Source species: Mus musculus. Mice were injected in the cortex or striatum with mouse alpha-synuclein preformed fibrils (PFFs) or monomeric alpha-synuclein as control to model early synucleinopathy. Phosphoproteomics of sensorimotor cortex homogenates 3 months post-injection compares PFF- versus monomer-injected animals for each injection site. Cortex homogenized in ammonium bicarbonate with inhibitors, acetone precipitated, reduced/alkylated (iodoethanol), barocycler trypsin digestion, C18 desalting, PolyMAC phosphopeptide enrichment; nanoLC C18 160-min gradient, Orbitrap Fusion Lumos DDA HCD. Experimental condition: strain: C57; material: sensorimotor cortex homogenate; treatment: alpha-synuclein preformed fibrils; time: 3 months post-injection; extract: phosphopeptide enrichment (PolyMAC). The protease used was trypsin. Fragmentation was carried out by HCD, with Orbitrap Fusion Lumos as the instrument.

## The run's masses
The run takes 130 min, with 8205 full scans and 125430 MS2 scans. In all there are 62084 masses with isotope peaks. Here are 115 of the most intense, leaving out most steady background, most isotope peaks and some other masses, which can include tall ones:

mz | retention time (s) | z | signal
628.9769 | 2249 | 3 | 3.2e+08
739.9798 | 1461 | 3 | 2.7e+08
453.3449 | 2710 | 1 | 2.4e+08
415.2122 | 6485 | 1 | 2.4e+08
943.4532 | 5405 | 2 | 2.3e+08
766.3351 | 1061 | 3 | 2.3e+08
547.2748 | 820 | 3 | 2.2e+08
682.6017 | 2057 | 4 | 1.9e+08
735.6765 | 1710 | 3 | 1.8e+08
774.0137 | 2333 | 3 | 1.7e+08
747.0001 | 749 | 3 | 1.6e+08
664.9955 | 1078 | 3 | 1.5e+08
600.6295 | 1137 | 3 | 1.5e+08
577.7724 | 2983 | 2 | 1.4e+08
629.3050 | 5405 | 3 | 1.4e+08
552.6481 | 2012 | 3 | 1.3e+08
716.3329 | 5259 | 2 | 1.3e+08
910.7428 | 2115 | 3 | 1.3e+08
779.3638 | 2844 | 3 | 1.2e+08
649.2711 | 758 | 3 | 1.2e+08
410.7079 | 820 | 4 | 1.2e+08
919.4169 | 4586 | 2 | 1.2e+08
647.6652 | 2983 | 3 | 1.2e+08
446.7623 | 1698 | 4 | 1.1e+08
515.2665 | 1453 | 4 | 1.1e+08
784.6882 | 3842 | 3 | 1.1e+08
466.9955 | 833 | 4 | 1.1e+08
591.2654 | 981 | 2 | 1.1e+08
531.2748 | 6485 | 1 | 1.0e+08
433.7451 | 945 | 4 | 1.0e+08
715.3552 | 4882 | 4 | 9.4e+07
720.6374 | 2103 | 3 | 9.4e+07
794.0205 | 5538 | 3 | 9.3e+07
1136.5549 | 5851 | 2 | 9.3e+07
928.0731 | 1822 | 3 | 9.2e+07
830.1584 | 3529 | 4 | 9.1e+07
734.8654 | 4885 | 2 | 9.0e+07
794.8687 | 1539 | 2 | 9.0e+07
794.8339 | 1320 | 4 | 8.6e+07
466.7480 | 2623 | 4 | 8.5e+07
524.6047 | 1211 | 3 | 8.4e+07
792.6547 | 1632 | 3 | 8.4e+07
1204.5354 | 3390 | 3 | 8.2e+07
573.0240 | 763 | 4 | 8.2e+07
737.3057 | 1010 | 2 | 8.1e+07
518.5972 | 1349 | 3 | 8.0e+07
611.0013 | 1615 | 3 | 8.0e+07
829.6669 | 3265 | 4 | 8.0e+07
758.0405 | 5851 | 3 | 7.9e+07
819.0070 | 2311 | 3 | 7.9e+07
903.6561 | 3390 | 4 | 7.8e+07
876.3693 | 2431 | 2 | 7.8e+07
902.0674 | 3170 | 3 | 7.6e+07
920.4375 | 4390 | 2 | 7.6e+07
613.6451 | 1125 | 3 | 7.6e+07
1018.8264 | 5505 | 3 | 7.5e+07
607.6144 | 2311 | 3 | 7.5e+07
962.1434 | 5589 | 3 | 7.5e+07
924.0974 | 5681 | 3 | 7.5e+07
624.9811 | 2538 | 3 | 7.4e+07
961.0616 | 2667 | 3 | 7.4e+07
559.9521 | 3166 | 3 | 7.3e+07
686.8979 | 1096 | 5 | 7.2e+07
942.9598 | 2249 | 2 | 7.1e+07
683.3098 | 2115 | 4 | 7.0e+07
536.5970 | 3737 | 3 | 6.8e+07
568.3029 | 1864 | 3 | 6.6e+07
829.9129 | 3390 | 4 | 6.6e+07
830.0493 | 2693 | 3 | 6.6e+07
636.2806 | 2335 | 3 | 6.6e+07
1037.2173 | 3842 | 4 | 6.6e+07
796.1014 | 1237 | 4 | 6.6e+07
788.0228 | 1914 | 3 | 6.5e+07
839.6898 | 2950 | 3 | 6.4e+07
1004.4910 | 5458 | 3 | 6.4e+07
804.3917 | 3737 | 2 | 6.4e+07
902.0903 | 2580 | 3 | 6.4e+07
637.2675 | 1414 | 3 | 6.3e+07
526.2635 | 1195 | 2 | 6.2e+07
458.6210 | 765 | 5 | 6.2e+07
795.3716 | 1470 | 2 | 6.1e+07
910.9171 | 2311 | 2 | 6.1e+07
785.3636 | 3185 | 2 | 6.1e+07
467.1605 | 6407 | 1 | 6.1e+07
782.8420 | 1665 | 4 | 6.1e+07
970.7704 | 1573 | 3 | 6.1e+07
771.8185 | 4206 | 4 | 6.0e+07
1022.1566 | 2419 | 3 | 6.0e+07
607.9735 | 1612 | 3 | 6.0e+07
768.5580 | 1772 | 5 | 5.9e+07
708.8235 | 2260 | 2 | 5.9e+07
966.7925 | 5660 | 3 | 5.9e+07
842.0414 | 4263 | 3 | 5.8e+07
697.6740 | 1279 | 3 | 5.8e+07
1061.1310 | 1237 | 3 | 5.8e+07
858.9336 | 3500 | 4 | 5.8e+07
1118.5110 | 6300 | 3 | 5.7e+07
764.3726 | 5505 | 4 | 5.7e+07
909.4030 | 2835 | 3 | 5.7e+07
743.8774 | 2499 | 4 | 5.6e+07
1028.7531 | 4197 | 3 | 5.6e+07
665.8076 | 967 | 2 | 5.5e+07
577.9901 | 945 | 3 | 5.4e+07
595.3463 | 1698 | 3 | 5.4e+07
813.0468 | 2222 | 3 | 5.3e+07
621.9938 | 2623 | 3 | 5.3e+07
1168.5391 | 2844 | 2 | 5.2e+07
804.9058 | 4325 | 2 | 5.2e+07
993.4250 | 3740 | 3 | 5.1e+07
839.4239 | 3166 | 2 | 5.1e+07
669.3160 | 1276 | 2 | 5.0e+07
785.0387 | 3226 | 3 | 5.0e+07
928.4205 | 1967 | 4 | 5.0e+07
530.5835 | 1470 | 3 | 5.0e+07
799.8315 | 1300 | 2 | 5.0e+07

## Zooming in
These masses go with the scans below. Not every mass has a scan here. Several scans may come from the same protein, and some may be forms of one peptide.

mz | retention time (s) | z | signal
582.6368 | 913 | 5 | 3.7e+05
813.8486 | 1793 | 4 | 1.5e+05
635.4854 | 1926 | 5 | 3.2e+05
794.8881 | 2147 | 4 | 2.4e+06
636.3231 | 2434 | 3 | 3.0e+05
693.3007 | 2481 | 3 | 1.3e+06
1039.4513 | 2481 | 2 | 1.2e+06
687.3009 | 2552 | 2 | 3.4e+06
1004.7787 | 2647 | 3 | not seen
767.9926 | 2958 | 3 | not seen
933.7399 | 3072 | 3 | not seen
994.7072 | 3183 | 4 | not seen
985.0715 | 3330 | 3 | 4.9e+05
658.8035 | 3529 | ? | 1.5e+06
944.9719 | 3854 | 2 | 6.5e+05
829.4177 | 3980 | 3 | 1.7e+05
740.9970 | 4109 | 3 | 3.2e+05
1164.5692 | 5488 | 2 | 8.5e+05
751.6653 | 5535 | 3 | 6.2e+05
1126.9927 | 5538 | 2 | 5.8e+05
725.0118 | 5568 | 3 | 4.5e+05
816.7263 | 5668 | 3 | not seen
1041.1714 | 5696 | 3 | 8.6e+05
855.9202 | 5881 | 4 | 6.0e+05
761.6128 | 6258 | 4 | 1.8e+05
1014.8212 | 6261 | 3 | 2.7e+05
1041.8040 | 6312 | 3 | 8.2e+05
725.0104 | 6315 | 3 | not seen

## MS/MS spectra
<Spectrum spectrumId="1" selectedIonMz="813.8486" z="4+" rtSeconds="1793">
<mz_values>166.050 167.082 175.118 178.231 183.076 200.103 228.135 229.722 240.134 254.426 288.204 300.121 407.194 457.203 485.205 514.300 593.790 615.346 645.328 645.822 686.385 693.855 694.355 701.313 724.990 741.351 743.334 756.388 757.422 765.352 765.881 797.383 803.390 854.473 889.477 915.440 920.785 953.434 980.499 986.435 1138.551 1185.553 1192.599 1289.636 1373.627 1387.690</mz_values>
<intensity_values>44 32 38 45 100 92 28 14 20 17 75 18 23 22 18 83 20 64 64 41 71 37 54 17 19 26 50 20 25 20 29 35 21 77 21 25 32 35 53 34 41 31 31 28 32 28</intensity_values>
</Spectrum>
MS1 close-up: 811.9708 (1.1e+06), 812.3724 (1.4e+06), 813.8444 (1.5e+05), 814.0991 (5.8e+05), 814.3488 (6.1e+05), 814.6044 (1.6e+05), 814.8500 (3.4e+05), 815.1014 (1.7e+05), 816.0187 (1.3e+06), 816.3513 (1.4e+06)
Peak annotations: [(175.12, "y1 +R"), (288.20, "y2 +I"), (514.30, "y4 +PE"), (615.35, "y5 +T"), (686.39, "y6 +A"), (757.42, "y7 +A"), (854.47, "y8 +P"), (200.10, "b2 +AQ"), (1192.60, "y12-H3PO4"), (645.33, "y13-H3PO4 2+"), (693.86, "y14-H3PO4 2+"), (183.08, "b2-NH3"), (240.13, "PAA internal"), (300.12, "PSD internal"), (407.19, "PPPD internal"), (694.36, "y14-H3PO4 2+ 13C")]
ID: AQPSDNAPEKGNKS(+79.97)PS(+79.97)PPPDGS(+79.97)PAATPEIR
Confidence: favoured
Other candidates: AQPS(+79.97)DNAPEKGNKS(+79.97)PSPPPDGS(+79.97)PAATPEIR - outside chance; AQPS(+79.97)DNAPEKGNKSPS(+79.97)PPPDGS(+79.97)PAATPEIR - outside chance
Localization is not certain.
Protein: Myc box-dependent-interacting protein 1 (Bin1, O08539)

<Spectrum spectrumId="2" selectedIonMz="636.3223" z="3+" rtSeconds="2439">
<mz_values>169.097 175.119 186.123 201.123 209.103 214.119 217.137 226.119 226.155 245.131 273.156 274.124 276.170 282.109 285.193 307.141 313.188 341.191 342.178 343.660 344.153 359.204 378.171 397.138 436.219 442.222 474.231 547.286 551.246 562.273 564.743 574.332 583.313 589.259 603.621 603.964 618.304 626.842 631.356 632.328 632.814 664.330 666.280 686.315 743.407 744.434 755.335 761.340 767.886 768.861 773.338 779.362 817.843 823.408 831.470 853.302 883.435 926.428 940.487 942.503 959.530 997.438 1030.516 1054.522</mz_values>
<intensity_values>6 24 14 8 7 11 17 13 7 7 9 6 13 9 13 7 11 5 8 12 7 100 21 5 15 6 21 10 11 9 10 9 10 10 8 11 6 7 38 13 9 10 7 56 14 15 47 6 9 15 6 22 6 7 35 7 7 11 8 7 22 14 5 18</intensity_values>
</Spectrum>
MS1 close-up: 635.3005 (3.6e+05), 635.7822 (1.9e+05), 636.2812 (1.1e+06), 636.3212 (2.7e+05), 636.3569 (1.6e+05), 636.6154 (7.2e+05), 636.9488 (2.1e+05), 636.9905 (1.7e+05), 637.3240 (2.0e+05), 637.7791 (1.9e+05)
Peak annotations: [(175.12, "y1 +R"), (276.17, "y2 +T"), (547.29, "y5 +SSP"), (743.41, "y7 +PV"), (245.13, "b2 +ML"), (767.89, "b14 2+"), (940.49, "y9-H3PO4"), (583.31, "y11-H3PO4 2+"), (626.84, "y12-H3PO4 2+"), (823.41, "y15-NH3 2+"), (217.14, "a2")]
ID: MLQALSPKQS(+79.97)PVSSPTR
Confidence: probable
Other candidates: MLQALS(+79.97)PKQSPVSSPTR - outside chance
Localization is not certain.
Protein: Choline-phosphate cytidylyltransferase B (Pcyt1b, Q811Q9)
Another precursor seems to contribute: VGGVQSLGGTGALR, 2+, precursor 636.36. Ions: b3 214.12, b4 313.19, y6 574.33, y7 631.36, y8 744.43, y9 831.47, y10 959.53

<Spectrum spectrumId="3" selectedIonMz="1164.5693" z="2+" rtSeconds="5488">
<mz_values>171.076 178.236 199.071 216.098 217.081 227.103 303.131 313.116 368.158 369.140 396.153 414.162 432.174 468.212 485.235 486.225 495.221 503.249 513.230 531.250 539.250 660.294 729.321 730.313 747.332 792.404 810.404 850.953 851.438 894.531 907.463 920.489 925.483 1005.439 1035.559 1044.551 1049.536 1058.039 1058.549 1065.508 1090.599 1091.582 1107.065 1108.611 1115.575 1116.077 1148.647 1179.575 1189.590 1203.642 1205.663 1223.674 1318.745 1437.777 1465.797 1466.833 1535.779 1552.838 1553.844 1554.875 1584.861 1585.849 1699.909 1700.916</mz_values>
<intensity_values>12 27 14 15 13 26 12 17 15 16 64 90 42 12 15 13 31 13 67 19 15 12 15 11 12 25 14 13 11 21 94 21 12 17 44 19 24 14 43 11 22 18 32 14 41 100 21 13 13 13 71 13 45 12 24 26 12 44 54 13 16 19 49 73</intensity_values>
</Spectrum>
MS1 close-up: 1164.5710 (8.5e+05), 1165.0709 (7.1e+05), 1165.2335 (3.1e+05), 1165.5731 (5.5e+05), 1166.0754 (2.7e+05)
Peak annotations: [(1005.44, "y9"), (217.08, "b2 +ES"), (432.17, "b4 +NT"), (531.25, "b5 +V"), (227.10, "y2-H2O"), (486.23, "y5-H3PO4"), (810.40, "y8-H3PO4"), (907.46, "y9-H3PO4"), (1035.56, "y10-H3PO4"), (1148.65, "y11-H3PO4"), (1205.66, "y12-H3PO4"), (1318.75, "y13-H3PO4"), (1465.80, "y14-H3PO4"), (1552.84, "y15-H3PO4"), (1699.91, "y16-H3PO4"), (199.07, "b2-H2O"), (313.12, "b3-H2O"), (414.16, "b4-H2O"), (513.23, "b5-H2O"), (660.29, "b6-H2O"), (747.33, "b7-H2O"), (1065.51, "b10-NH3"), (1058.04, "b20-H3PO4 2+"), (303.13, "a3"), (503.25, "a5"), (1115.58, "precursor-H3PO4 2+"), (216.10, "NT internal"), (1116.08, "precursor-H3PO4 2+ 13C"), (1553.84, "y15-H3PO4 13C"), (1700.92, "y16-H3PO4 13C")]
ID: ESNTVFSFLGLKPRPAS(+79.97)TAEP
Confidence: favoured
Other candidates: ESNTVFSFLGLKPRPAST(+79.97)AEP - outside chance
Localization is not certain.
Protein: SH3 domain-binding glutamic acid-rich-like protein 2 (Sh3bgrl2, Q8BG73)

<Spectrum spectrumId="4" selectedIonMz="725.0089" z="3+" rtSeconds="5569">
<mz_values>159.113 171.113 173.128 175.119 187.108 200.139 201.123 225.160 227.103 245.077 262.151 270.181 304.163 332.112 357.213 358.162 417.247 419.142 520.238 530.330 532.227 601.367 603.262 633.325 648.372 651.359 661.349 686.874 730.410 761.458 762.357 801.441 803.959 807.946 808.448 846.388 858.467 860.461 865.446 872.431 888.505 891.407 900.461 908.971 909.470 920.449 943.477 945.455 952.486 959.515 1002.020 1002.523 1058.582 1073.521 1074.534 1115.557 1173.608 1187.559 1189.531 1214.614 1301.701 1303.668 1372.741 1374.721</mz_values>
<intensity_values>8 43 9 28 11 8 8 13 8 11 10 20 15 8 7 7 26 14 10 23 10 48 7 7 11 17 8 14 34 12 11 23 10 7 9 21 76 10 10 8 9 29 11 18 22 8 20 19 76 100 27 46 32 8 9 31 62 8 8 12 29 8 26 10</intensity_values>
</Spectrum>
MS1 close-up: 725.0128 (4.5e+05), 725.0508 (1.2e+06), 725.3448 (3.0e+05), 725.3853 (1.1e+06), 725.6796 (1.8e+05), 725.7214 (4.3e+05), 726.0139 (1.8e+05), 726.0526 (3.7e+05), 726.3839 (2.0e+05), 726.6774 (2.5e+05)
Peak annotations: [(175.12, "y1 +R"), (262.15, "y2 +S"), (520.24, "y4 +EE"), (633.33, "y5 +L"), (762.36, "y6 +E"), (891.41, "y7 +E"), (1002.52, "b10"), (1073.52, "y9-H3PO4"), (1187.56, "y10-H3PO4"), (1074.53, "y9-H3PO4 13C")]
ID: AMSIASILTNT(+79.97)VEELEESR
Confidence: favoured
Other candidates: AMSIAS(+79.97)ILTNTVEELEESR - outside chance; AMS(+79.97)IASILTNTVEELEESR - outside chance
Localization is not certain.
Protein: Sodium channel protein type 1 subunit alpha (Scn1a, A2APX8)
Another precursor seems to contribute: GLVSSDELAKDVTGAEALLER, 3+, precursor 725.05. Ions: b2 171.11, b3 270.18, y2 304.16, b4 357.21, y3 417.25, y4 530.33, y5 601.37, y6 730.41, y7 801.44, y8 858.47, b9 872.43, y9 959.52, y10 1058.58, b11 1115.56, y11 1173.61, y12 1301.70, y13 1372.74

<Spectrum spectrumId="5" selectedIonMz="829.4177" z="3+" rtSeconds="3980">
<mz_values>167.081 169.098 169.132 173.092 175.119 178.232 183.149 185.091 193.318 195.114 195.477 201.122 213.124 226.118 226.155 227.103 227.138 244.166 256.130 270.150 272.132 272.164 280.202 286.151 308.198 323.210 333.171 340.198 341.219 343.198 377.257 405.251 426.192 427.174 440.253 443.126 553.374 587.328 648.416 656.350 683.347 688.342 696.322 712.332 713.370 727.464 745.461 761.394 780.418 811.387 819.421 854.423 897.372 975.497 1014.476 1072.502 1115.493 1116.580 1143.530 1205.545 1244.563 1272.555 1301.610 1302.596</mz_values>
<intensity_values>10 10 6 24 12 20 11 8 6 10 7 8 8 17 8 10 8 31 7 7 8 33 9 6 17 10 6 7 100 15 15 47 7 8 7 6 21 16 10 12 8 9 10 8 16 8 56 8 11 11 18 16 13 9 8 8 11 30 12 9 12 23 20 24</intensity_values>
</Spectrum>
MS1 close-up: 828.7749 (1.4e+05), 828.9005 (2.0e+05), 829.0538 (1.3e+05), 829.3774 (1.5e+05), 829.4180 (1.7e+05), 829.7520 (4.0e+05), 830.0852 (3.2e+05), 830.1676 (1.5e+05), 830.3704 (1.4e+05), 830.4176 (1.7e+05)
Peak annotations: [(244.17, "y2 +PK"), (341.22, "y3 +P"), (648.42, "y6 +PPL"), (745.46, "y7 +P"), (173.09, "b2 +TA"), (272.16, "b3 +V"), (343.20, "b4 +A"), (440.25, "b5 +P"), (226.16, "y2-H2O"), (227.14, "y2-NH3"), (323.21, "y3-H2O"), (226.12, "PGA internal"), (308.20, "PPL internal"), (405.25, "PPPL internal")]
ID: TAVAPPPLPGANNSGSET(+79.97)PPPLPPK
Confidence: outside chance
Other candidates: TAVAPPPLPGANNSGS(+79.97)ETPPPLPPK - outside chance; TAVAPPPLPGANNS(+79.97)GSETPPPLPPK - outside chance
Localization is not certain.
Protein: WAS/WASL-interacting protein family member 3 (Wipf3, P0C7L0)

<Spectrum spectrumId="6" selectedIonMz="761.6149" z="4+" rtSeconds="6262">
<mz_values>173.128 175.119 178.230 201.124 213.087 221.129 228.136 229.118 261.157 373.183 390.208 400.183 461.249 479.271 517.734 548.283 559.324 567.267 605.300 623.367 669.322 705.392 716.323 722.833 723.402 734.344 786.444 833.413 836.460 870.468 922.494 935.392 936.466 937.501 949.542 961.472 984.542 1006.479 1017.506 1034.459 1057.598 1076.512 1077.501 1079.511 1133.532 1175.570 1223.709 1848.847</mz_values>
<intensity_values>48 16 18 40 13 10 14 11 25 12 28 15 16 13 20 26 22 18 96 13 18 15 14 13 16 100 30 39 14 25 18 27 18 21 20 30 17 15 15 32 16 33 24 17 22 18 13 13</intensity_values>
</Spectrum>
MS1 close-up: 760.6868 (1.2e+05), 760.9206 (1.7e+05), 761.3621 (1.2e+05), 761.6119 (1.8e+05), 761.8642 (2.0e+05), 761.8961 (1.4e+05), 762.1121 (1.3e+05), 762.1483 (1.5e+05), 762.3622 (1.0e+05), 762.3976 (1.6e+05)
Peak annotations: [(175.12, "y1 +R"), (390.21, "y4 +GTG"), (461.25, "y5 +A"), (548.28, "y6 +S"), (605.30, "y7 +G"), (734.34, "y8 +E"), (833.41, "y9 +V"), (961.47, "y11 +GA"), (1076.51, "y12 +N(+0.98)"), (1175.57, "y13 +V"), (400.18, "b4"), (935.39, "b9"), (1034.46, "b10 +V"), (1133.53, "b11 +V"), (373.18, "y4-NH3"), (716.32, "y8-H2O"), (669.32, "b7-H3PO4"), (936.47, "b10-H3PO4"), (173.13, "SL-CO internal"), (201.12, "SL internal"), (228.14, "GAV internal"), (229.12, "VE internal")]
ID: SPSQS(+79.97)SLPAVVVETFSATVN(+0.98)GAVEGSAGTGR
Confidence: probable
Protein: a variant or close relative of Myc box-dependent-interacting protein 1 (Bin1, O08539)

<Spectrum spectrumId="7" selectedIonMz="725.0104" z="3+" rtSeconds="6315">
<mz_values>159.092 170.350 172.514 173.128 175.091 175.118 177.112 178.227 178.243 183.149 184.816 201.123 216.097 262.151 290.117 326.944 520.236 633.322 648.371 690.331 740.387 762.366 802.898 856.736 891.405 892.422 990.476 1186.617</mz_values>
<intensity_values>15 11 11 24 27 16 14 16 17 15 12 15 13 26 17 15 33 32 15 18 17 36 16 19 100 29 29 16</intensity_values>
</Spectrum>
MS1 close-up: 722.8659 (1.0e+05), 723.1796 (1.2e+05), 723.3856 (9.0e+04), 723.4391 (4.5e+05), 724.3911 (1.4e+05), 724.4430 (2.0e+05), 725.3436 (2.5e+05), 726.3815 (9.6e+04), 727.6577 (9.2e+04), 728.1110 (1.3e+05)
Peak annotations: [(175.12, "y1 +R"), (262.15, "y2 +S"), (520.24, "y4 +EE"), (633.32, "y5 +L"), (762.37, "y6 +E"), (891.41, "y7 +E"), (990.48, "y8 +V"), (290.12, "b3 +AMS"), (175.09, "a2"), (173.13, "SI-CO internal"), (201.12, "SI internal"), (216.10, "TN internal")]
ID: AMSIAS(+79.97)ILTNTVEELEESR
Confidence: uncertain
Other candidates: AMSIASILT(+79.97)NTVEELEESR - outside chance; AMSIASILTNT(+79.97)VEELEESR - outside chance; AMS(+79.97)IASILTNTVEELEESR - outside chance
Localization is not certain.
Protein: Sodium channel protein type 1 subunit alpha (Scn1a, A2APX8)

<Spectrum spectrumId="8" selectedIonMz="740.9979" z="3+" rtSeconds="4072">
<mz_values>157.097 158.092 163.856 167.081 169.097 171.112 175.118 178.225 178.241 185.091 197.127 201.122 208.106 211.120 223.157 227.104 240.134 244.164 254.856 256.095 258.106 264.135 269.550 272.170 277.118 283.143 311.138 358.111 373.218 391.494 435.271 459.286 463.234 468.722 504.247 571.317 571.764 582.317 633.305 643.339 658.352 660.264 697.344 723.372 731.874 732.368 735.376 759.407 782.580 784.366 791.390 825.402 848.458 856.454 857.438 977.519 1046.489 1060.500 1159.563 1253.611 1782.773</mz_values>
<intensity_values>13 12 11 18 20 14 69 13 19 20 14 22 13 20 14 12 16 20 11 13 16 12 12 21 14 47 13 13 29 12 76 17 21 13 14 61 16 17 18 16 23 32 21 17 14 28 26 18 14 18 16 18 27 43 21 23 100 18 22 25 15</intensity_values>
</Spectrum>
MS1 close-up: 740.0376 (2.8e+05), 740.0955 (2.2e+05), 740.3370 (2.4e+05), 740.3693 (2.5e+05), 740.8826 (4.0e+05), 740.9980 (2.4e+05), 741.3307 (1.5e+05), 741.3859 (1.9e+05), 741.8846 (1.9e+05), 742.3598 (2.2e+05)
Peak annotations: [(175.12, "y1 +R"), (373.22, "y3 +PT"), (571.32, "y5 +PT"), (658.35, "y6 +S"), (856.45, "y8 +PT"), (311.14, "b2 +YF"), (158.09, "y1-NH3"), (463.23, "y9-H3PO4 2+"), (283.14, "a2"), (660.26, "PSSC(+57.02)LD internal")]
ID: YFPSSC(+57.02)LDLNS(+79.97)PTSPTPTR at M+1
Confidence: probable
Protein: Cyclin-dependent kinase-like 5 (Cdkl5, Q3UTQ8)

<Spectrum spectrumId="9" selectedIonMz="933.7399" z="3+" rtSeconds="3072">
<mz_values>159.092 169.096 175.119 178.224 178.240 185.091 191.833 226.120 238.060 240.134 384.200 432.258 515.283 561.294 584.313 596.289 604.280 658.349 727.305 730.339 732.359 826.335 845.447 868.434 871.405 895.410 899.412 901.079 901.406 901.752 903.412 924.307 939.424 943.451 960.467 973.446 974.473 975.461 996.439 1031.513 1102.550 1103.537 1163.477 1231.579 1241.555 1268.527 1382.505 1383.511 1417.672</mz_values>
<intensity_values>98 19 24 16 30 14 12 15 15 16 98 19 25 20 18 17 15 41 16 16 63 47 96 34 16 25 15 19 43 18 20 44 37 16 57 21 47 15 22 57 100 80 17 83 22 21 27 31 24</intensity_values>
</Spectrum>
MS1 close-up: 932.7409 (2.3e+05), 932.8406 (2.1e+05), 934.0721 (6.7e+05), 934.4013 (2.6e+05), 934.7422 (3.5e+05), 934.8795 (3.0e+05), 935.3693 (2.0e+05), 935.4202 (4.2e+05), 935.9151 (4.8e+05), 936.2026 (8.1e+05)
Peak annotations: [(432.26, "y3 +ERK"), (561.29, "y4 +E"), (732.36, "y6 +GN"), (845.45, "y7 +L"), (960.47, "y8 +D"), (1031.51, "y9 +A"), (1102.55, "y10 +A"), (1231.58, "y11 +E"), (1417.67, "y12 +W"), (924.31, "b8"), (1382.51, "b13"), (943.45, "y8-NH3"), (384.20, "b4-H3PO4"), (596.29, "b6-H3PO4"), (826.34, "b8-H3PO4"), (939.42, "b9-H3PO4"), (996.44, "b10-H3PO4"), (901.08, "precursor-H3PO4 3+"), (159.09, "imm. W"), (901.41, "precursor-H3PO4 3+ 13C"), (1383.51, "b13 13C")]
ID: RSAS(+79.97)PDDDLGSSNWEAADLGNEERK
Confidence: probable
Other candidates: RS(+79.97)ASPDDDLGSSNWEAADLGNEERK - outside chance
Localization is not certain.
Protein: Small acidic protein (Smap, Q9R0P4)

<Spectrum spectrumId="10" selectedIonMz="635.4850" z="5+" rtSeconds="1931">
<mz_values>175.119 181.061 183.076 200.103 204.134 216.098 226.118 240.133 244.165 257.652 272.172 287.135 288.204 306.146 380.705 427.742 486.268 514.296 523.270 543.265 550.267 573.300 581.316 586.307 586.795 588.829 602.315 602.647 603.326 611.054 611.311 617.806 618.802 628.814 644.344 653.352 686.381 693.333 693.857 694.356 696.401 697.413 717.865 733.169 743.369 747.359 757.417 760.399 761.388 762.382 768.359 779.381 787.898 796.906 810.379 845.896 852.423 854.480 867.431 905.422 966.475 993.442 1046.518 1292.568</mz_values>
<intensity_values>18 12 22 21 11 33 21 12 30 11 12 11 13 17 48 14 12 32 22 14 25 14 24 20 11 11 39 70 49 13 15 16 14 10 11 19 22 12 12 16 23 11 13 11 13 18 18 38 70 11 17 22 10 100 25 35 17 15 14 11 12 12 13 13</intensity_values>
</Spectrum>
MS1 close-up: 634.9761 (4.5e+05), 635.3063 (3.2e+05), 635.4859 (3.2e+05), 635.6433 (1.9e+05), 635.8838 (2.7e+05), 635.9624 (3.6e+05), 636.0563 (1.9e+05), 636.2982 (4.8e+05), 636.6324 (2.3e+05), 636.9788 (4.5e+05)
Peak annotations: [(175.12, "y1 +R"), (288.20, "y2 +I"), (514.30, "y4 +PE"), (257.65, "y4 2+"), (686.38, "y6 +AT"), (757.42, "y7 +A"), (854.48, "y8 +P"), (427.74, "y8 2+"), (200.10, "b2 +AQ"), (693.86, "y14-H3PO4 2+"), (183.08, "b2-NH3"), (694.36, "y14-H3PO4 2+ 13C")]
ID: AQPSDNAPEKGNKS(+79.97)PSPPPDGS(+79.97)PAATPEIR at M+1
Confidence: outside chance
Other candidates: AQPSDNAPEKGNKSPS(+79.97)PPPDGS(+79.97)PAATPEIR at M+1 - outside chance; AQPS(+79.97)DNAPEKGNKSPSPPPDGS(+79.97)PAATPEIR at M+1 - outside chance
Localization is not certain.
Protein: Myc box-dependent-interacting protein 1 (Bin1, O08539), if the peptide is right

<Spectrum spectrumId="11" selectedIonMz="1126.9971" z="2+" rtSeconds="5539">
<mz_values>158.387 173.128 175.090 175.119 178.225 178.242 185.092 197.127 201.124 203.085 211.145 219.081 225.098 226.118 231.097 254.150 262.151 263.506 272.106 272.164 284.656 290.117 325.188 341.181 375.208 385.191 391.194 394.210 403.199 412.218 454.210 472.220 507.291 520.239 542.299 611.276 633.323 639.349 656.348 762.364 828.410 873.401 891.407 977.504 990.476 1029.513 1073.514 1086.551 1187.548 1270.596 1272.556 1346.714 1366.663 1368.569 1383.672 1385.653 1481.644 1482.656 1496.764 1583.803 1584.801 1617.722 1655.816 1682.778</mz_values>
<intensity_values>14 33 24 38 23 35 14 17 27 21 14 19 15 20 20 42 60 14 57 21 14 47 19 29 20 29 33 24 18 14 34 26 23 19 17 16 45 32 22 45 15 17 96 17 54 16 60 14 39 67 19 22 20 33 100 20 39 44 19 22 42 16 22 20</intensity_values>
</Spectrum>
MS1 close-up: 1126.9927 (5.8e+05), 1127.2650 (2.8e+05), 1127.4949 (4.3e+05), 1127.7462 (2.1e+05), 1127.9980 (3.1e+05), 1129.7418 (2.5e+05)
Peak annotations: [(175.12, "y1 +R"), (262.15, "y2 +S"), (391.19, "y3 +E"), (520.24, "y4 +E"), (633.32, "y5 +L"), (762.36, "y6 +E"), (891.41, "y7 +E"), (990.48, "y8 +V"), (203.09, "b2 +AM"), (290.12, "b3 +S"), (403.20, "b4 +I"), (873.40, "y7-H2O"), (1073.51, "y9-H3PO4"), (1187.55, "y10-H3PO4"), (1368.57, "y11-H3PO4"), (1481.64, "y12-H3PO4"), (272.11, "b3-H2O"), (385.19, "b4-H2O"), (656.35, "b7-H2O"), (175.09, "a2"), (375.21, "a4"), (173.13, "SI-CO internal"), (201.12, "SI internal"), (219.08, "MS internal"), (1482.66, "y12-H3PO4 13C")]
ID: AMSIASILT(+79.97)NT(+79.97)VEELEESR
Confidence: probable
Protein: Sodium channel protein type 1 subunit alpha (Scn1a, A2APX8)

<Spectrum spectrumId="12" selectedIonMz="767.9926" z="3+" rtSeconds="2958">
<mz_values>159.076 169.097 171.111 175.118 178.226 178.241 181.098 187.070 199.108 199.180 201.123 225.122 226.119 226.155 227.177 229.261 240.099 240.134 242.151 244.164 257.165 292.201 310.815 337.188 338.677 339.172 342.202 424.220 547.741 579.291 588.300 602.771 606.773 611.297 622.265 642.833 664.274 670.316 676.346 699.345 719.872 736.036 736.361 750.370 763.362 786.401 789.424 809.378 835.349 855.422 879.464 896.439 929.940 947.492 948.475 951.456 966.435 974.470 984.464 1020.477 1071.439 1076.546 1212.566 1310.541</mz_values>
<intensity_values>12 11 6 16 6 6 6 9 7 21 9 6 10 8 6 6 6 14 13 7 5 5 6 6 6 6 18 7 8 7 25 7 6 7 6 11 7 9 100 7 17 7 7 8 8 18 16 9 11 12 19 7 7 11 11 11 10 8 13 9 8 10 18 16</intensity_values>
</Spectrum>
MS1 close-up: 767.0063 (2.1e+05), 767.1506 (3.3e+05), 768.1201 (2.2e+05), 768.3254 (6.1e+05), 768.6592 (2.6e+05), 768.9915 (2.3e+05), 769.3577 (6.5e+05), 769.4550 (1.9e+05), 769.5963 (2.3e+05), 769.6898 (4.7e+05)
Peak annotations: [(175.12, "y1 +R"), (579.29, "y5"), (676.35, "y6 +P"), (338.68, "y6 2+"), (789.42, "y7 +L"), (947.49, "y9 +SA"), (1076.55, "y10 +E"), (242.15, "b2 +LQ"), (225.12, "b2-NH3"), (339.17, "b3-H2O"), (1071.44, "b10-H3PO4")]
ID: LQDDADTDNT(+79.97)GESALPTMTAR
Confidence: uncertain
Other candidates: LQDDADT(+79.97)DNTGESALPTMTAR - uncertain
Localization is not certain.
Protein: A-type voltage-gated potassium channel KCND2 (Kcnd2, Q9Z0V2)

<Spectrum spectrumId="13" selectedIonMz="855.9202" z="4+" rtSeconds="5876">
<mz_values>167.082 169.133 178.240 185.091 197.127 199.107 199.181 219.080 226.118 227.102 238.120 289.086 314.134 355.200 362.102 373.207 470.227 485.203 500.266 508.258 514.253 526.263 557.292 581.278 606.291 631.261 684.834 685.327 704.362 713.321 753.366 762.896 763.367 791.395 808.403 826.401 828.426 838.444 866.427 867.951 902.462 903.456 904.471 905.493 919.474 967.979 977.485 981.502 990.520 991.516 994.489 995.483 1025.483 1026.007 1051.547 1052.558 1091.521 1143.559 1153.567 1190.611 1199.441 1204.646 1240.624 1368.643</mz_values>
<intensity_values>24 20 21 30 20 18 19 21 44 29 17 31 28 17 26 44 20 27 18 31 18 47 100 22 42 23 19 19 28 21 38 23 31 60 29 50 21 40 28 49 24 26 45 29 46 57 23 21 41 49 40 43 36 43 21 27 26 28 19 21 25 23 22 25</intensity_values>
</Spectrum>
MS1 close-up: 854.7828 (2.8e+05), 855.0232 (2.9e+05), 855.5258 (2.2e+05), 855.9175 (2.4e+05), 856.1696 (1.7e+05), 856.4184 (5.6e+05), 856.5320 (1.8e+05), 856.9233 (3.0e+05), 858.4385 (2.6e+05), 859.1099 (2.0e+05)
Peak annotations: [(373.21, "y3 +PEK"), (557.29, "y5 +PS"), (704.36, "y6 +F"), (791.40, "y7 +S"), (904.47, "y8 +L"), (1051.55, "y9 +F"), (826.40, "b8"), (994.49, "b10 +PA"), (1091.52, "b11 +P"), (1190.61, "b12 +V"), (355.20, "y3-H2O"), (1240.62, "y23-H2O 2+"), (199.18, "a2"), (314.13, "PTD internal"), (485.20, "PNSGE internal"), (514.25, "PTDLS internal"), (1052.56, "y9 13C")]
ID: ILDPNSGEPAPVLSS(+79.97)PTPTDLSTFLSFPSPEK
Confidence: uncertain
Other candidates: ILDPNSGEPAPVLSSPT(+79.97)PTDLSTFLSFPSPEK - outside chance; ILDPNSGEPAPVLS(+79.97)SPTPTDLSTFLSFPSPEK - outside chance; ILDPNSGEPAPVLSSPTPTDLS(+79.97)TFLSFPSPEK - outside chance
Localization is not certain.
Protein: Ran GTPase-activating protein 1 (Rangap1, P46061)

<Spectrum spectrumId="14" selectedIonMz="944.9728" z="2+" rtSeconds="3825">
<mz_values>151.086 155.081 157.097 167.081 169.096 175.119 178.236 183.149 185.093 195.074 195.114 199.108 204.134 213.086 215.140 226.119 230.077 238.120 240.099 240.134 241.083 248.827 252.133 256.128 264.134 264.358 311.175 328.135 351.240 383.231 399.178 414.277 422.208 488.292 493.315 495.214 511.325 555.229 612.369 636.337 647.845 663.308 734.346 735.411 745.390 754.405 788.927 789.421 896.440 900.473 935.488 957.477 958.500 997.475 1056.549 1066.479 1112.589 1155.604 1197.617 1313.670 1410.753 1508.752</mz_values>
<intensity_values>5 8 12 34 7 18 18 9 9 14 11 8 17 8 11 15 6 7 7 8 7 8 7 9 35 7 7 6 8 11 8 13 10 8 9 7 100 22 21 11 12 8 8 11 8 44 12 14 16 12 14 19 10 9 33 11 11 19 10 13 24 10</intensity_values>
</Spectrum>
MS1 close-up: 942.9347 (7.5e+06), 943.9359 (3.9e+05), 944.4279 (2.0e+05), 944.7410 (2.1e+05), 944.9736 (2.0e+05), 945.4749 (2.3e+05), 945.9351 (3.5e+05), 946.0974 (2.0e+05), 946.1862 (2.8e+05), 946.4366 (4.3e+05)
Peak annotations: [(204.13, "y2 +GK"), (414.28, "y4 +PI"), (511.33, "y5 +P"), (612.37, "y6 +T"), (957.48, "y9 +ETD"), (1056.55, "y10 +V"), (1155.60, "y11 +V"), (1313.67, "y13 +SA"), (1410.75, "y14 +P"), (754.41, "y15 2+ +P"), (215.14, "b2 +TI"), (745.39, "y15-H2O 2+"), (788.93, "y16-H3PO4 2+"), (636.34, "b7-H3PO4"), (735.41, "b8-H3PO4"), (157.10, "PS-CO internal"), (167.08, "PS-H2O internal"), (185.09, "PS internal"), (195.11, "PP internal"), (199.11, "TP internal"), (238.12, "PSA-H2O internal"), (256.13, "PSA internal")]
ID: TIS(+79.97)PPSAVVETDTPPIGK
Confidence: probable
Protein: Protein cordon-bleu (Cobl, Q5NBX1)

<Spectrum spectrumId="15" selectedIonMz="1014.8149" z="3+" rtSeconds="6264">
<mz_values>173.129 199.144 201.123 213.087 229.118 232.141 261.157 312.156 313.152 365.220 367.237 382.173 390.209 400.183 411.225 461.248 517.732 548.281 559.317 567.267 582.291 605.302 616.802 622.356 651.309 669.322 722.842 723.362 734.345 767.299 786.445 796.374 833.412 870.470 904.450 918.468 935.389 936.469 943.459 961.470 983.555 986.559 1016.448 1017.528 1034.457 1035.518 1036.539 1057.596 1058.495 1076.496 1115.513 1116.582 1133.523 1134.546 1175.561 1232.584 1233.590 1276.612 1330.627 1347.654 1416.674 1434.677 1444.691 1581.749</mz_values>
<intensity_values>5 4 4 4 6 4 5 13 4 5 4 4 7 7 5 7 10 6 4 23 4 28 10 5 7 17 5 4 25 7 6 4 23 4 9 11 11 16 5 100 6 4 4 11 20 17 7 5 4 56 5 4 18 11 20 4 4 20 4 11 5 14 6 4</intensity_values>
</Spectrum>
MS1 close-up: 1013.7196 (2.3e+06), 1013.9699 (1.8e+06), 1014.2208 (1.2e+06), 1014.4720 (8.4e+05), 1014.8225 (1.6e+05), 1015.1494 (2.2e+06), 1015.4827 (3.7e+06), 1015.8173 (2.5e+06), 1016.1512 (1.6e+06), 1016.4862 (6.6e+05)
Peak annotations: [(232.14, "y2 +GR"), (390.21, "y4 +GT"), (461.25, "y5 +A"), (548.28, "y6 +S"), (605.30, "y7 +G"), (734.35, "y8 +E"), (833.41, "y9 +V"), (904.45, "y10 +A"), (961.47, "y11 +G"), (400.18, "b4"), (767.30, "b7 +SS(+79.97)L"), (935.39, "b9 +PA"), (1034.46, "b10 +V"), (1133.52, "b11 +V"), (1232.58, "b12 +V"), (943.46, "y11-H2O"), (1058.50, "y12-NH3"), (1416.67, "y16-NH3"), (382.17, "b4-H2O"), (669.32, "b7-H3PO4"), (1016.45, "b10-H2O"), (1115.51, "b11-H2O"), (199.14, "VV internal"), (229.12, "VE internal"), (313.15, "PSQ internal"), (367.24, "PAVV internal"), (1233.59, "b12 13C")]
ID: SPSQSS(+79.97)LPAVVVETFSATVNGAVEGSAGTGR
Confidence: uncertain
Other candidates: SPSQS(+79.97)SLPAVVVETFSATVNGAVEGSAGTGR - uncertain; S(+79.97)PSQSSLPAVVVETFSATVNGAVEGSAGTGR - outside chance
Localization is not certain.
Protein: a variant or close relative of Myc box-dependent-interacting protein 1 (Bin1, O08539)
Another precursor seems to contribute: TVPPAVTGVTFLSGGQSEEEASINLNAINK, 3+, precursor 1015.19. Ions: b2 201.12, y2 261.16, y5 559.32, y7 786.45, y9 986.56, y10 1057.60

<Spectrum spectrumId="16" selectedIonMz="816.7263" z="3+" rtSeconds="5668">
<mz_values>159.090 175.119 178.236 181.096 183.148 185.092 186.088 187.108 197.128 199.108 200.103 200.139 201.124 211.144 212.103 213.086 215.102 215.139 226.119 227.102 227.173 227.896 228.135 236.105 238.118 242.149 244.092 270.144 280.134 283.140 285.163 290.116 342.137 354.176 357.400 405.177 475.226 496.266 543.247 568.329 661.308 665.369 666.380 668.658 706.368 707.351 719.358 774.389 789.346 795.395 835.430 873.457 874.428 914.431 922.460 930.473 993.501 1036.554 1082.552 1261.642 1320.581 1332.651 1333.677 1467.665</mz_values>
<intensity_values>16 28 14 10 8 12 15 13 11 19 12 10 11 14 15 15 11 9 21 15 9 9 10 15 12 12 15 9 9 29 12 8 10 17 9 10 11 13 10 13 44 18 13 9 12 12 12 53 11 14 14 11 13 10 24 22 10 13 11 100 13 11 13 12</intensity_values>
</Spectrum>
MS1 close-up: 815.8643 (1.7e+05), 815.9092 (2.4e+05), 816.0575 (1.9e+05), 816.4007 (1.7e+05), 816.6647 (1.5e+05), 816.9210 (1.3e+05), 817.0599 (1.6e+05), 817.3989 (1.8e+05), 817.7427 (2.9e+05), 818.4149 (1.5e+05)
Peak annotations: [(175.12, "y1 +R"), (181.10, "y3 2+ +GE"), (475.23, "y4 +N"), (238.12, "y4 2+"), (661.31, "y5 +W"), (774.39, "y6 +L"), (873.46, "y7 +V"), (930.47, "y8 +G"), (1320.58, "y11 +DC(+57.02)D"), (215.10, "b2 +DV"), (187.11, "a2"), (159.09, "imm. W")]
ID: DVLGQAQGVLFDC(+57.02)DGVLWNGER
Confidence: probable
Protein: Chronophin (Pdxp, P60487)

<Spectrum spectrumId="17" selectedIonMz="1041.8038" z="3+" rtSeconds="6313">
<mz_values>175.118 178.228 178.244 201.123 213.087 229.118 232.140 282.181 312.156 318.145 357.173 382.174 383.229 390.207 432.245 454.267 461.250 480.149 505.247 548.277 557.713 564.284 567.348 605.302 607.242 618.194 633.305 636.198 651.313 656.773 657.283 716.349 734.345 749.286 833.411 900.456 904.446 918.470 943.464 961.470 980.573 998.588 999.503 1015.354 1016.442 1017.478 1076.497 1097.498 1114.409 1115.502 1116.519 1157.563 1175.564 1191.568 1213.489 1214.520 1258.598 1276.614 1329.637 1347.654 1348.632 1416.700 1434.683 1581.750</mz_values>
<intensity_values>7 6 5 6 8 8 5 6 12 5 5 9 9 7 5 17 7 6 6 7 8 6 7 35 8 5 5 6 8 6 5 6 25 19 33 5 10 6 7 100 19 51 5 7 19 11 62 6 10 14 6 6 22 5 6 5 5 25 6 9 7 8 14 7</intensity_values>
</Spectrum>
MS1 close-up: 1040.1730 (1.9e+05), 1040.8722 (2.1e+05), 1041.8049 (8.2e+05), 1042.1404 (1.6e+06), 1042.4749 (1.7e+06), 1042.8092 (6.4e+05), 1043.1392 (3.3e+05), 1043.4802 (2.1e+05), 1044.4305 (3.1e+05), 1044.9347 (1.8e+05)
Against scan 6, this peptide measures about 79.96 Da heavier. The peaks in common include that scan's y5, y6, y7, y8, y9, y11, y12 and y13. Shifted by that mass: that scan's b4 to 480.15, b9 to 1015.35, b11 to 1213.49.
Peak annotations: [(175.12, "y1 +R"), (232.14, "y2 +G"), (390.21, "y4 +GT"), (461.25, "y5 +A"), (548.28, "y6 +S"), (605.30, "y7 +G"), (734.35, "y8 +E"), (833.41, "y9 +V"), (904.45, "y10 +A"), (961.47, "y11 +G"), (1076.50, "y12 +N(+0.98)"), (1175.56, "y13 +V"), (1276.61, "y14 +T"), (1347.65, "y15 +A"), (1434.68, "y16 +S"), (1581.75, "y17 +F"), (480.15, "b4"), (1015.35, "b9"), (1213.49, "b11 +VV"), (943.46, "y11-H2O"), (1157.56, "y13-H2O"), (1258.60, "y14-H2O"), (1329.64, "y15-H2O"), (382.17, "b4-H3PO4"), (636.20, "b6-H3PO4"), (749.29, "b7-H3PO4"), (1016.44, "b10-H3PO4"), (201.12, "SL internal"), (229.12, "VE internal"), (282.18, "LPA internal")]
ID: SPS(+79.97)QS(+79.97)SLPAVVVETFSATVN(+0.98)GAVEGSAGTGR
Confidence: probable
Protein: a variant or close relative of Myc box-dependent-interacting protein 1 (Bin1, O08539)

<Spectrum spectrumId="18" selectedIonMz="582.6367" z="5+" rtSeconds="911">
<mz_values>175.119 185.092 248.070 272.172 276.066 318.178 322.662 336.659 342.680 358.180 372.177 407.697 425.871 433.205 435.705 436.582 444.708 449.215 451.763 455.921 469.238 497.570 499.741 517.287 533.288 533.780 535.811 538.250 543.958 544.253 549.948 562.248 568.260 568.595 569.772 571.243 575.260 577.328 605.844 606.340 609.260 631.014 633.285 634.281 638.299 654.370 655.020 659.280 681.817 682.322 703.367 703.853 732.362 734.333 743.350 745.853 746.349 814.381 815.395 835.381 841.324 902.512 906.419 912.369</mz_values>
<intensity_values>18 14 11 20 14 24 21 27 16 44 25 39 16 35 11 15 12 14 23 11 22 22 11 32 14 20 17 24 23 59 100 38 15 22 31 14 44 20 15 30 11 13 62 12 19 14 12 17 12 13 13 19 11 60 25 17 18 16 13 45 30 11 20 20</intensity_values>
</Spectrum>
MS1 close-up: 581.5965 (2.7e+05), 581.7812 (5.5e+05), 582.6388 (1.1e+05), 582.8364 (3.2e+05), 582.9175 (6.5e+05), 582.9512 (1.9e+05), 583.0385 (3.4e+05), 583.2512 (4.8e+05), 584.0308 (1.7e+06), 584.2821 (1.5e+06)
Peak annotations: [(175.12, "y1 +R"), (342.68, "y5 2+"), (569.77, "y10 2+"), (638.30, "y11 2+ +H"), (425.87, "y11 3+"), (681.82, "y12 2+ +S"), (745.85, "y14 2+ +GA"), (497.57, "y14 3+"), (568.26, "y16 3+ +PD"), (276.07, "b2 +DC(+57.02)"), (248.07, "a2"), (568.60, "y16 3+ 13C"), (682.32, "y12 2+ 13C"), (746.35, "y14 2+ 13C")]
ID: DC(+57.02)NSC(+57.02)GDHFNPDGASHGGPQDTDRHR
Confidence: probable
Protein: Copper chaperone for superoxide dismutase (Ccs, Q9WU84)

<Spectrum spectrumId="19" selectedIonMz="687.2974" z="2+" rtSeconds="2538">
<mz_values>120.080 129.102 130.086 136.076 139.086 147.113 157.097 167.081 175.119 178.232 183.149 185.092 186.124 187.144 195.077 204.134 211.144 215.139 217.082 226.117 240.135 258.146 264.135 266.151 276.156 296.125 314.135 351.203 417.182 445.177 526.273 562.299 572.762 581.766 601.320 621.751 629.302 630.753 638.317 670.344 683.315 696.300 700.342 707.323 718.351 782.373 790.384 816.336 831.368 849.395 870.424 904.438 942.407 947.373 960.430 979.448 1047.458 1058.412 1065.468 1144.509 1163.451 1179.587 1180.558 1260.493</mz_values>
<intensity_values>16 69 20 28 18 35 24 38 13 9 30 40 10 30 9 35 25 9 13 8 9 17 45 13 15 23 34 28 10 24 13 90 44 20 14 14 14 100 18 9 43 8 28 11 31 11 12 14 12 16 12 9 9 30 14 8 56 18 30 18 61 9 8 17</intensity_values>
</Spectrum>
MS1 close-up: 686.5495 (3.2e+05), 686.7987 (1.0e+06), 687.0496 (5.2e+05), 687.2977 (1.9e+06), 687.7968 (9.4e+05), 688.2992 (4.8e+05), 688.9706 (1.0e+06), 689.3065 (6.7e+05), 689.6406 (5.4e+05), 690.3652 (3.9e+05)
Peak annotations: [(147.11, "y1 +K"), (204.13, "y2 +G"), (351.20, "y3 +F"), (562.30, "y5 +PN"), (816.34, "y7 +SS(+79.97)"), (947.37, "y8 +M"), (1163.45, "y10 +SE"), (1260.49, "y11 +P"), (630.75, "y11 2+"), (211.14, "b2 +IP"), (129.10, "y1-H2O"), (130.09, "y1-NH3"), (186.12, "y2-H2O"), (718.35, "y7-H3PO4"), (849.40, "y8-H3PO4"), (1058.41, "y9-H2O"), (1065.47, "y10-H3PO4"), (581.77, "y11-H3PO4 2+"), (621.75, "y11-H2O 2+"), (183.15, "a2"), (638.32, "precursor-H3PO4 2+"), (157.10, "PS-CO internal"), (167.08, "PS-H2O internal"), (185.09, "PS internal"), (217.08, "SE internal"), (296.13, "PSE-H2O internal"), (314.14, "PSE internal"), (445.18, "PSEM internal"), (120.08, "imm. F")]
ID: IPSEMSS(+79.97)PNFGK
Confidence: favoured
Other candidates: IPSEMS(+79.97)SPNFGK - outside chance
Localization is not certain.
Protein: Sodium-dependent neutral amino acid transporter B(0)AT2 (Slc6a15, Q8BG16)

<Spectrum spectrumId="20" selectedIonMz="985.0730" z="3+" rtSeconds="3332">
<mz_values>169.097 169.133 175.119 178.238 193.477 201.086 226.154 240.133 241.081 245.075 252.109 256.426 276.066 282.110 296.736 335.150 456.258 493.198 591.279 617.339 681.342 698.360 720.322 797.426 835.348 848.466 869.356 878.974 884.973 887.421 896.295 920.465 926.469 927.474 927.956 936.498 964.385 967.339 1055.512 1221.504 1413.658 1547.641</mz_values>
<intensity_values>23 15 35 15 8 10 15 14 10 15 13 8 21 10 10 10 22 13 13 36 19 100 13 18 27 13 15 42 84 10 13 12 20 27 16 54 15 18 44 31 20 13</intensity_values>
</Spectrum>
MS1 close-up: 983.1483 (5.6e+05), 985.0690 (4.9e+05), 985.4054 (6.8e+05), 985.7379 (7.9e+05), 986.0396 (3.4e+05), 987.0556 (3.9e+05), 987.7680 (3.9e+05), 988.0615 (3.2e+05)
Peak annotations: [(175.12, "y1 +R"), (698.36, "y6"), (797.43, "y7 +V"), (926.47, "y8 +E"), (1055.51, "y9 +E"), (252.11, "b2 +HN"), (896.30, "b7"), (967.34, "b8 +A"), (869.36, "b8-H3PO4")]
ID: HNYS(+79.97)QDAADAC(+57.02)DIDEIEEVPTTSHR
Confidence: favoured
Other candidates: HNY(+79.97)SQDAADAC(+57.02)DIDEIEEVPTTSHR - outside chance
Localization is not certain.
Protein: Neuropilin and tolloid-like protein 1 (Neto1, Q8R4I7)

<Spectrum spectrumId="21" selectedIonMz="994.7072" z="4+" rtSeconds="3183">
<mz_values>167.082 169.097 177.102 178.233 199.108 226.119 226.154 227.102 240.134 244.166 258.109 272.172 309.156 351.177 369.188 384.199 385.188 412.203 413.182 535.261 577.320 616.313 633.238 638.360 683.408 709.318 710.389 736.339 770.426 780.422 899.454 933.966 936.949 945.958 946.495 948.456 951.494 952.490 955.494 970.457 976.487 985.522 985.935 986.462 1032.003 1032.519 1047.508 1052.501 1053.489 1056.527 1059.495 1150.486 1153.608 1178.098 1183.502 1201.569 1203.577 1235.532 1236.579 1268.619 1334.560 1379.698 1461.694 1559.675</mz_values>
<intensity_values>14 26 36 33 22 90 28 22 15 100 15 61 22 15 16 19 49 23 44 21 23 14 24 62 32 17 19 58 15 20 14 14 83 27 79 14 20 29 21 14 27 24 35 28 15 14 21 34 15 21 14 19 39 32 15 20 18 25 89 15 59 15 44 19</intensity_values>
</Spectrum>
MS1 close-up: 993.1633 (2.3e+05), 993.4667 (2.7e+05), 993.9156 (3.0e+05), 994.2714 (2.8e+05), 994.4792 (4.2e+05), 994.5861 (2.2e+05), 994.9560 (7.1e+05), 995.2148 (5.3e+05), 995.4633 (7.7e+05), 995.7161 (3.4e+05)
Peak annotations: [(244.17, "y2 +PK"), (683.41, "y7"), (770.43, "y8 +S"), (985.52, "y11 +SGA"), (1153.61, "y13 +PA"), (577.32, "y13 2+"), (1379.70, "y15 +PE"), (1268.62, "y37 3+"), (226.15, "y2-H2O"), (369.19, "b4-H3PO4"), (633.24, "b6-H3PO4"), (1059.50, "b21-H3PO4 2+"), (272.17, "a3")]
ID: GNKS(+79.97)PS(+79.97)PPPDGSPAATPEIRVNHEPEPASGASPGATIPK at M+1
Confidence: uncertain
Other candidates: GNKS(+79.97)PSPPPDGS(+79.97)PAATPEIRVNHEPEPASGASPGATIPK at M+1 - outside chance; GNKS(+79.97)PSPPPDGSPAAT(+79.97)PEIRVNHEPEPASGASPGATIPK at M+1 - outside chance
Localization is not certain.
Protein: Myc box-dependent-interacting protein 1 (Bin1, O08539), if the peptide is right

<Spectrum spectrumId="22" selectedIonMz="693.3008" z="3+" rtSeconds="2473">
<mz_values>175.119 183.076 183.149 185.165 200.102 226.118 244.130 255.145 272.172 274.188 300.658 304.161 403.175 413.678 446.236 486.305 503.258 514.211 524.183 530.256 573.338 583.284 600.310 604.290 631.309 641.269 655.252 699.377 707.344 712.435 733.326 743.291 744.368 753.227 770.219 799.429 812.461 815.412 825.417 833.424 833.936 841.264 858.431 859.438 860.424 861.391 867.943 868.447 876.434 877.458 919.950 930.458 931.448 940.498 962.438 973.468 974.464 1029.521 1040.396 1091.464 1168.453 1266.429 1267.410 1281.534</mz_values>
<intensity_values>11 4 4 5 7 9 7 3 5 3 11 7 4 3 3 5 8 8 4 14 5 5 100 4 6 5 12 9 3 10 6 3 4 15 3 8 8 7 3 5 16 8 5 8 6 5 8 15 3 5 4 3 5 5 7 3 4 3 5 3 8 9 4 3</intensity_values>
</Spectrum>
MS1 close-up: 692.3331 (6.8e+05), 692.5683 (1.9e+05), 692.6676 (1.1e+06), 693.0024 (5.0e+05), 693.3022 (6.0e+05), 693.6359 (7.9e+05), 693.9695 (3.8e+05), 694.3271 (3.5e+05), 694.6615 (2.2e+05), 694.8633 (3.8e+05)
Peak annotations: [(175.12, "y1 +R"), (446.24, "y4 +PSS"), (503.26, "y5 +G"), (600.31, "y6 +P"), (300.66, "y6 2+"), (699.38, "y7 +V"), (812.46, "y8 +L"), (753.23, "b6"), (1266.43, "b11"), (583.28, "y6-NH3"), (655.25, "b6-H3PO4"), (1040.40, "b10-H3PO4"), (1168.45, "b11-H3PO4"), (1281.53, "b12-H3PO4"), (641.27, "b12-H3PO4 2+"), (200.10, "AQ internal"), (514.21, "PGC(+57.02)AQ internal")]
ID: (-17.03)-QGS(+79.97)KEC(+57.02)PGC(+57.02)AQLVPGPSSR
Confidence: probable
Protein: NMDA receptor synaptonuclear signaling and neuronal migration factor (Nsmf, Q99NF2)

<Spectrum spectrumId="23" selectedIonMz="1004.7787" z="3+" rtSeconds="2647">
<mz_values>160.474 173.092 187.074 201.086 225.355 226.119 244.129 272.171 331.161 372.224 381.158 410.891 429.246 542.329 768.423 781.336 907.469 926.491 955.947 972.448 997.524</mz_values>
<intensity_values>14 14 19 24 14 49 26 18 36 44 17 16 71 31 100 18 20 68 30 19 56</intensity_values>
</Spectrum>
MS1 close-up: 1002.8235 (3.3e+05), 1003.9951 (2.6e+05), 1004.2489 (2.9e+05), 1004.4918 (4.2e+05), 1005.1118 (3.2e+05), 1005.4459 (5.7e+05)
Peak annotations: [(372.22, "y3 +PQK"), (429.25, "y4 +G"), (542.33, "y5 +L"), (768.42, "y7 +PE"), (926.49, "y9 +GT"), (997.52, "y10 +A"), (331.16, "b3 +SKD"), (226.12, "PQ internal"), (244.13, "KD internal")]
ID: SKDKWS(+79.97)TDQEDGSDQDLAGTPELGPQK
Confidence: outside chance
Other candidates: SKDKWSTDQEDGS(+79.97)DQDLAGTPELGPQK - outside chance; SKDKWST(+79.97)DQEDGSDQDLAGTPELGPQK - outside chance; S(+79.97)KDKWSTDQEDGSDQDLAGTPELGPQK - outside chance
Localization is not certain.
Protein: Protein cordon-bleu (Cobl, Q5NBX1)

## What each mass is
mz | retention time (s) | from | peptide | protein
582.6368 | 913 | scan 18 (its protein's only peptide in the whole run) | DC(+57.02)NSC(+57.02)GDHFNPDGASHGGPQDTDRHR | Ccs (rests on one peptide)
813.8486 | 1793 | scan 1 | AQPSDNAPEKGNKS(+79.97)PS(+79.97)PPPDGS(+79.97)PAATPEIR (site uncertain) | Bin1
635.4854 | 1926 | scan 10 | AQPSDNAPEKGNKS(+79.97)PSPPPDGS(+79.97)PAATPEIR at M+1 (only a guess) | Bin1, if the peptide is right
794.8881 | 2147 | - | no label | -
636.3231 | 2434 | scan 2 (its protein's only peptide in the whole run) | MLQALSPKQS(+79.97)PVSSPTR (site uncertain) | Pcyt1b (rests on one peptide)
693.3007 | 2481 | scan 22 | (-17.03)-QGS(+79.97)KEC(+57.02)PGC(+57.02)AQLVPGPSSR | Nsmf
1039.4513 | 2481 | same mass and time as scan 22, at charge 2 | (-17.03)-QGS(+79.97)KEC(+57.02)PGC(+57.02)AQLVPGPSSR | Nsmf
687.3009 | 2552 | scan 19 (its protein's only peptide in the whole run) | IPSEMSS(+79.97)PNFGK (site uncertain) | Slc6a15 (rests on one peptide)
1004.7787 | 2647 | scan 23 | SKDKWS(+79.97)TDQEDGSDQDLAGTPELGPQK (site uncertain) | Cobl
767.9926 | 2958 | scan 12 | LQDDADTDNT(+79.97)GESALPTMTAR (site uncertain) | Kcnd2
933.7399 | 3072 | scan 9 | RSAS(+79.97)PDDDLGSSNWEAADLGNEERK (site uncertain) | Smap
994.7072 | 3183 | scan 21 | GNKS(+79.97)PS(+79.97)PPPDGSPAATPEIRVNHEPEPASGASPGATIPK at M+1 (uncertain) | Bin1, if the peptide is right
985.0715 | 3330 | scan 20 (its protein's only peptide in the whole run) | HNYS(+79.97)QDAADAC(+57.02)DIDEIEEVPTTSHR (site uncertain) | Neto1 (rests on one peptide)
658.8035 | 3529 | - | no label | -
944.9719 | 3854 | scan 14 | TIS(+79.97)PPSAVVETDTPPIGK | Cobl
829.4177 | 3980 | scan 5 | TAVAPPPLPGANNSGSET(+79.97)PPPLPPK (site uncertain) | Wipf3
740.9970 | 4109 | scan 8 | YFPSSC(+57.02)LDLNS(+79.97)PTSPTPTR at M+1 | Cdkl5
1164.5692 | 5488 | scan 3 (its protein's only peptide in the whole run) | ESNTVFSFLGLKPRPAS(+79.97)TAEP (site uncertain) | Sh3bgrl2 (rests on one peptide)
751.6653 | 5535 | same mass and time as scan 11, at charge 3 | AMSIASILT(+79.97)NT(+79.97)VEELEESR | Scn1a
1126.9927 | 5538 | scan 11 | AMSIASILT(+79.97)NT(+79.97)VEELEESR | Scn1a
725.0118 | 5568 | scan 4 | AMSIASILTNT(+79.97)VEELEESR (site uncertain) | Scn1a
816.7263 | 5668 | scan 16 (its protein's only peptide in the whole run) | DVLGQAQGVLFDC(+57.02)DGVLWNGER | Pdxp (rests on one peptide)
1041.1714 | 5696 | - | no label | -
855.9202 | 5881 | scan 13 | ILDPNSGEPAPVLSS(+79.97)PTPTDLSTFLSFPSPEK (site uncertain) | Rangap1
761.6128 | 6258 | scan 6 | SPSQS(+79.97)SLPAVVVETFSATVN(+0.98)GAVEGSAGTGR | a variant or close relative of Bin1
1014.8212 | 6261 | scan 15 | SPSQSS(+79.97)LPAVVVETFSATVNGAVEGSAGTGR (site uncertain) | a variant or close relative of Bin1
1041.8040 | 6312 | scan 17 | SPS(+79.97)QS(+79.97)SLPAVVVETFSATVN(+0.98)GAVEGSAGTGR | a variant or close relative of Bin1
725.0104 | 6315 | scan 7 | AMSIAS(+79.97)ILTNTVEELEESR (site uncertain) | Scn1a

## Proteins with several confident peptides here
- Scans 1, 6, 15 and 17: 2 peptides of Myc box-dependent-interacting protein 1 (Bin1, O08539) or of its close relatives. Scans 10 and 21 may belong here too.
- Scans 14 and 23: 2 peptides of Protein cordon-bleu (Cobl, Q5NBX1). These scans cover residues 503-529 and 824-841 of its 1337 residues.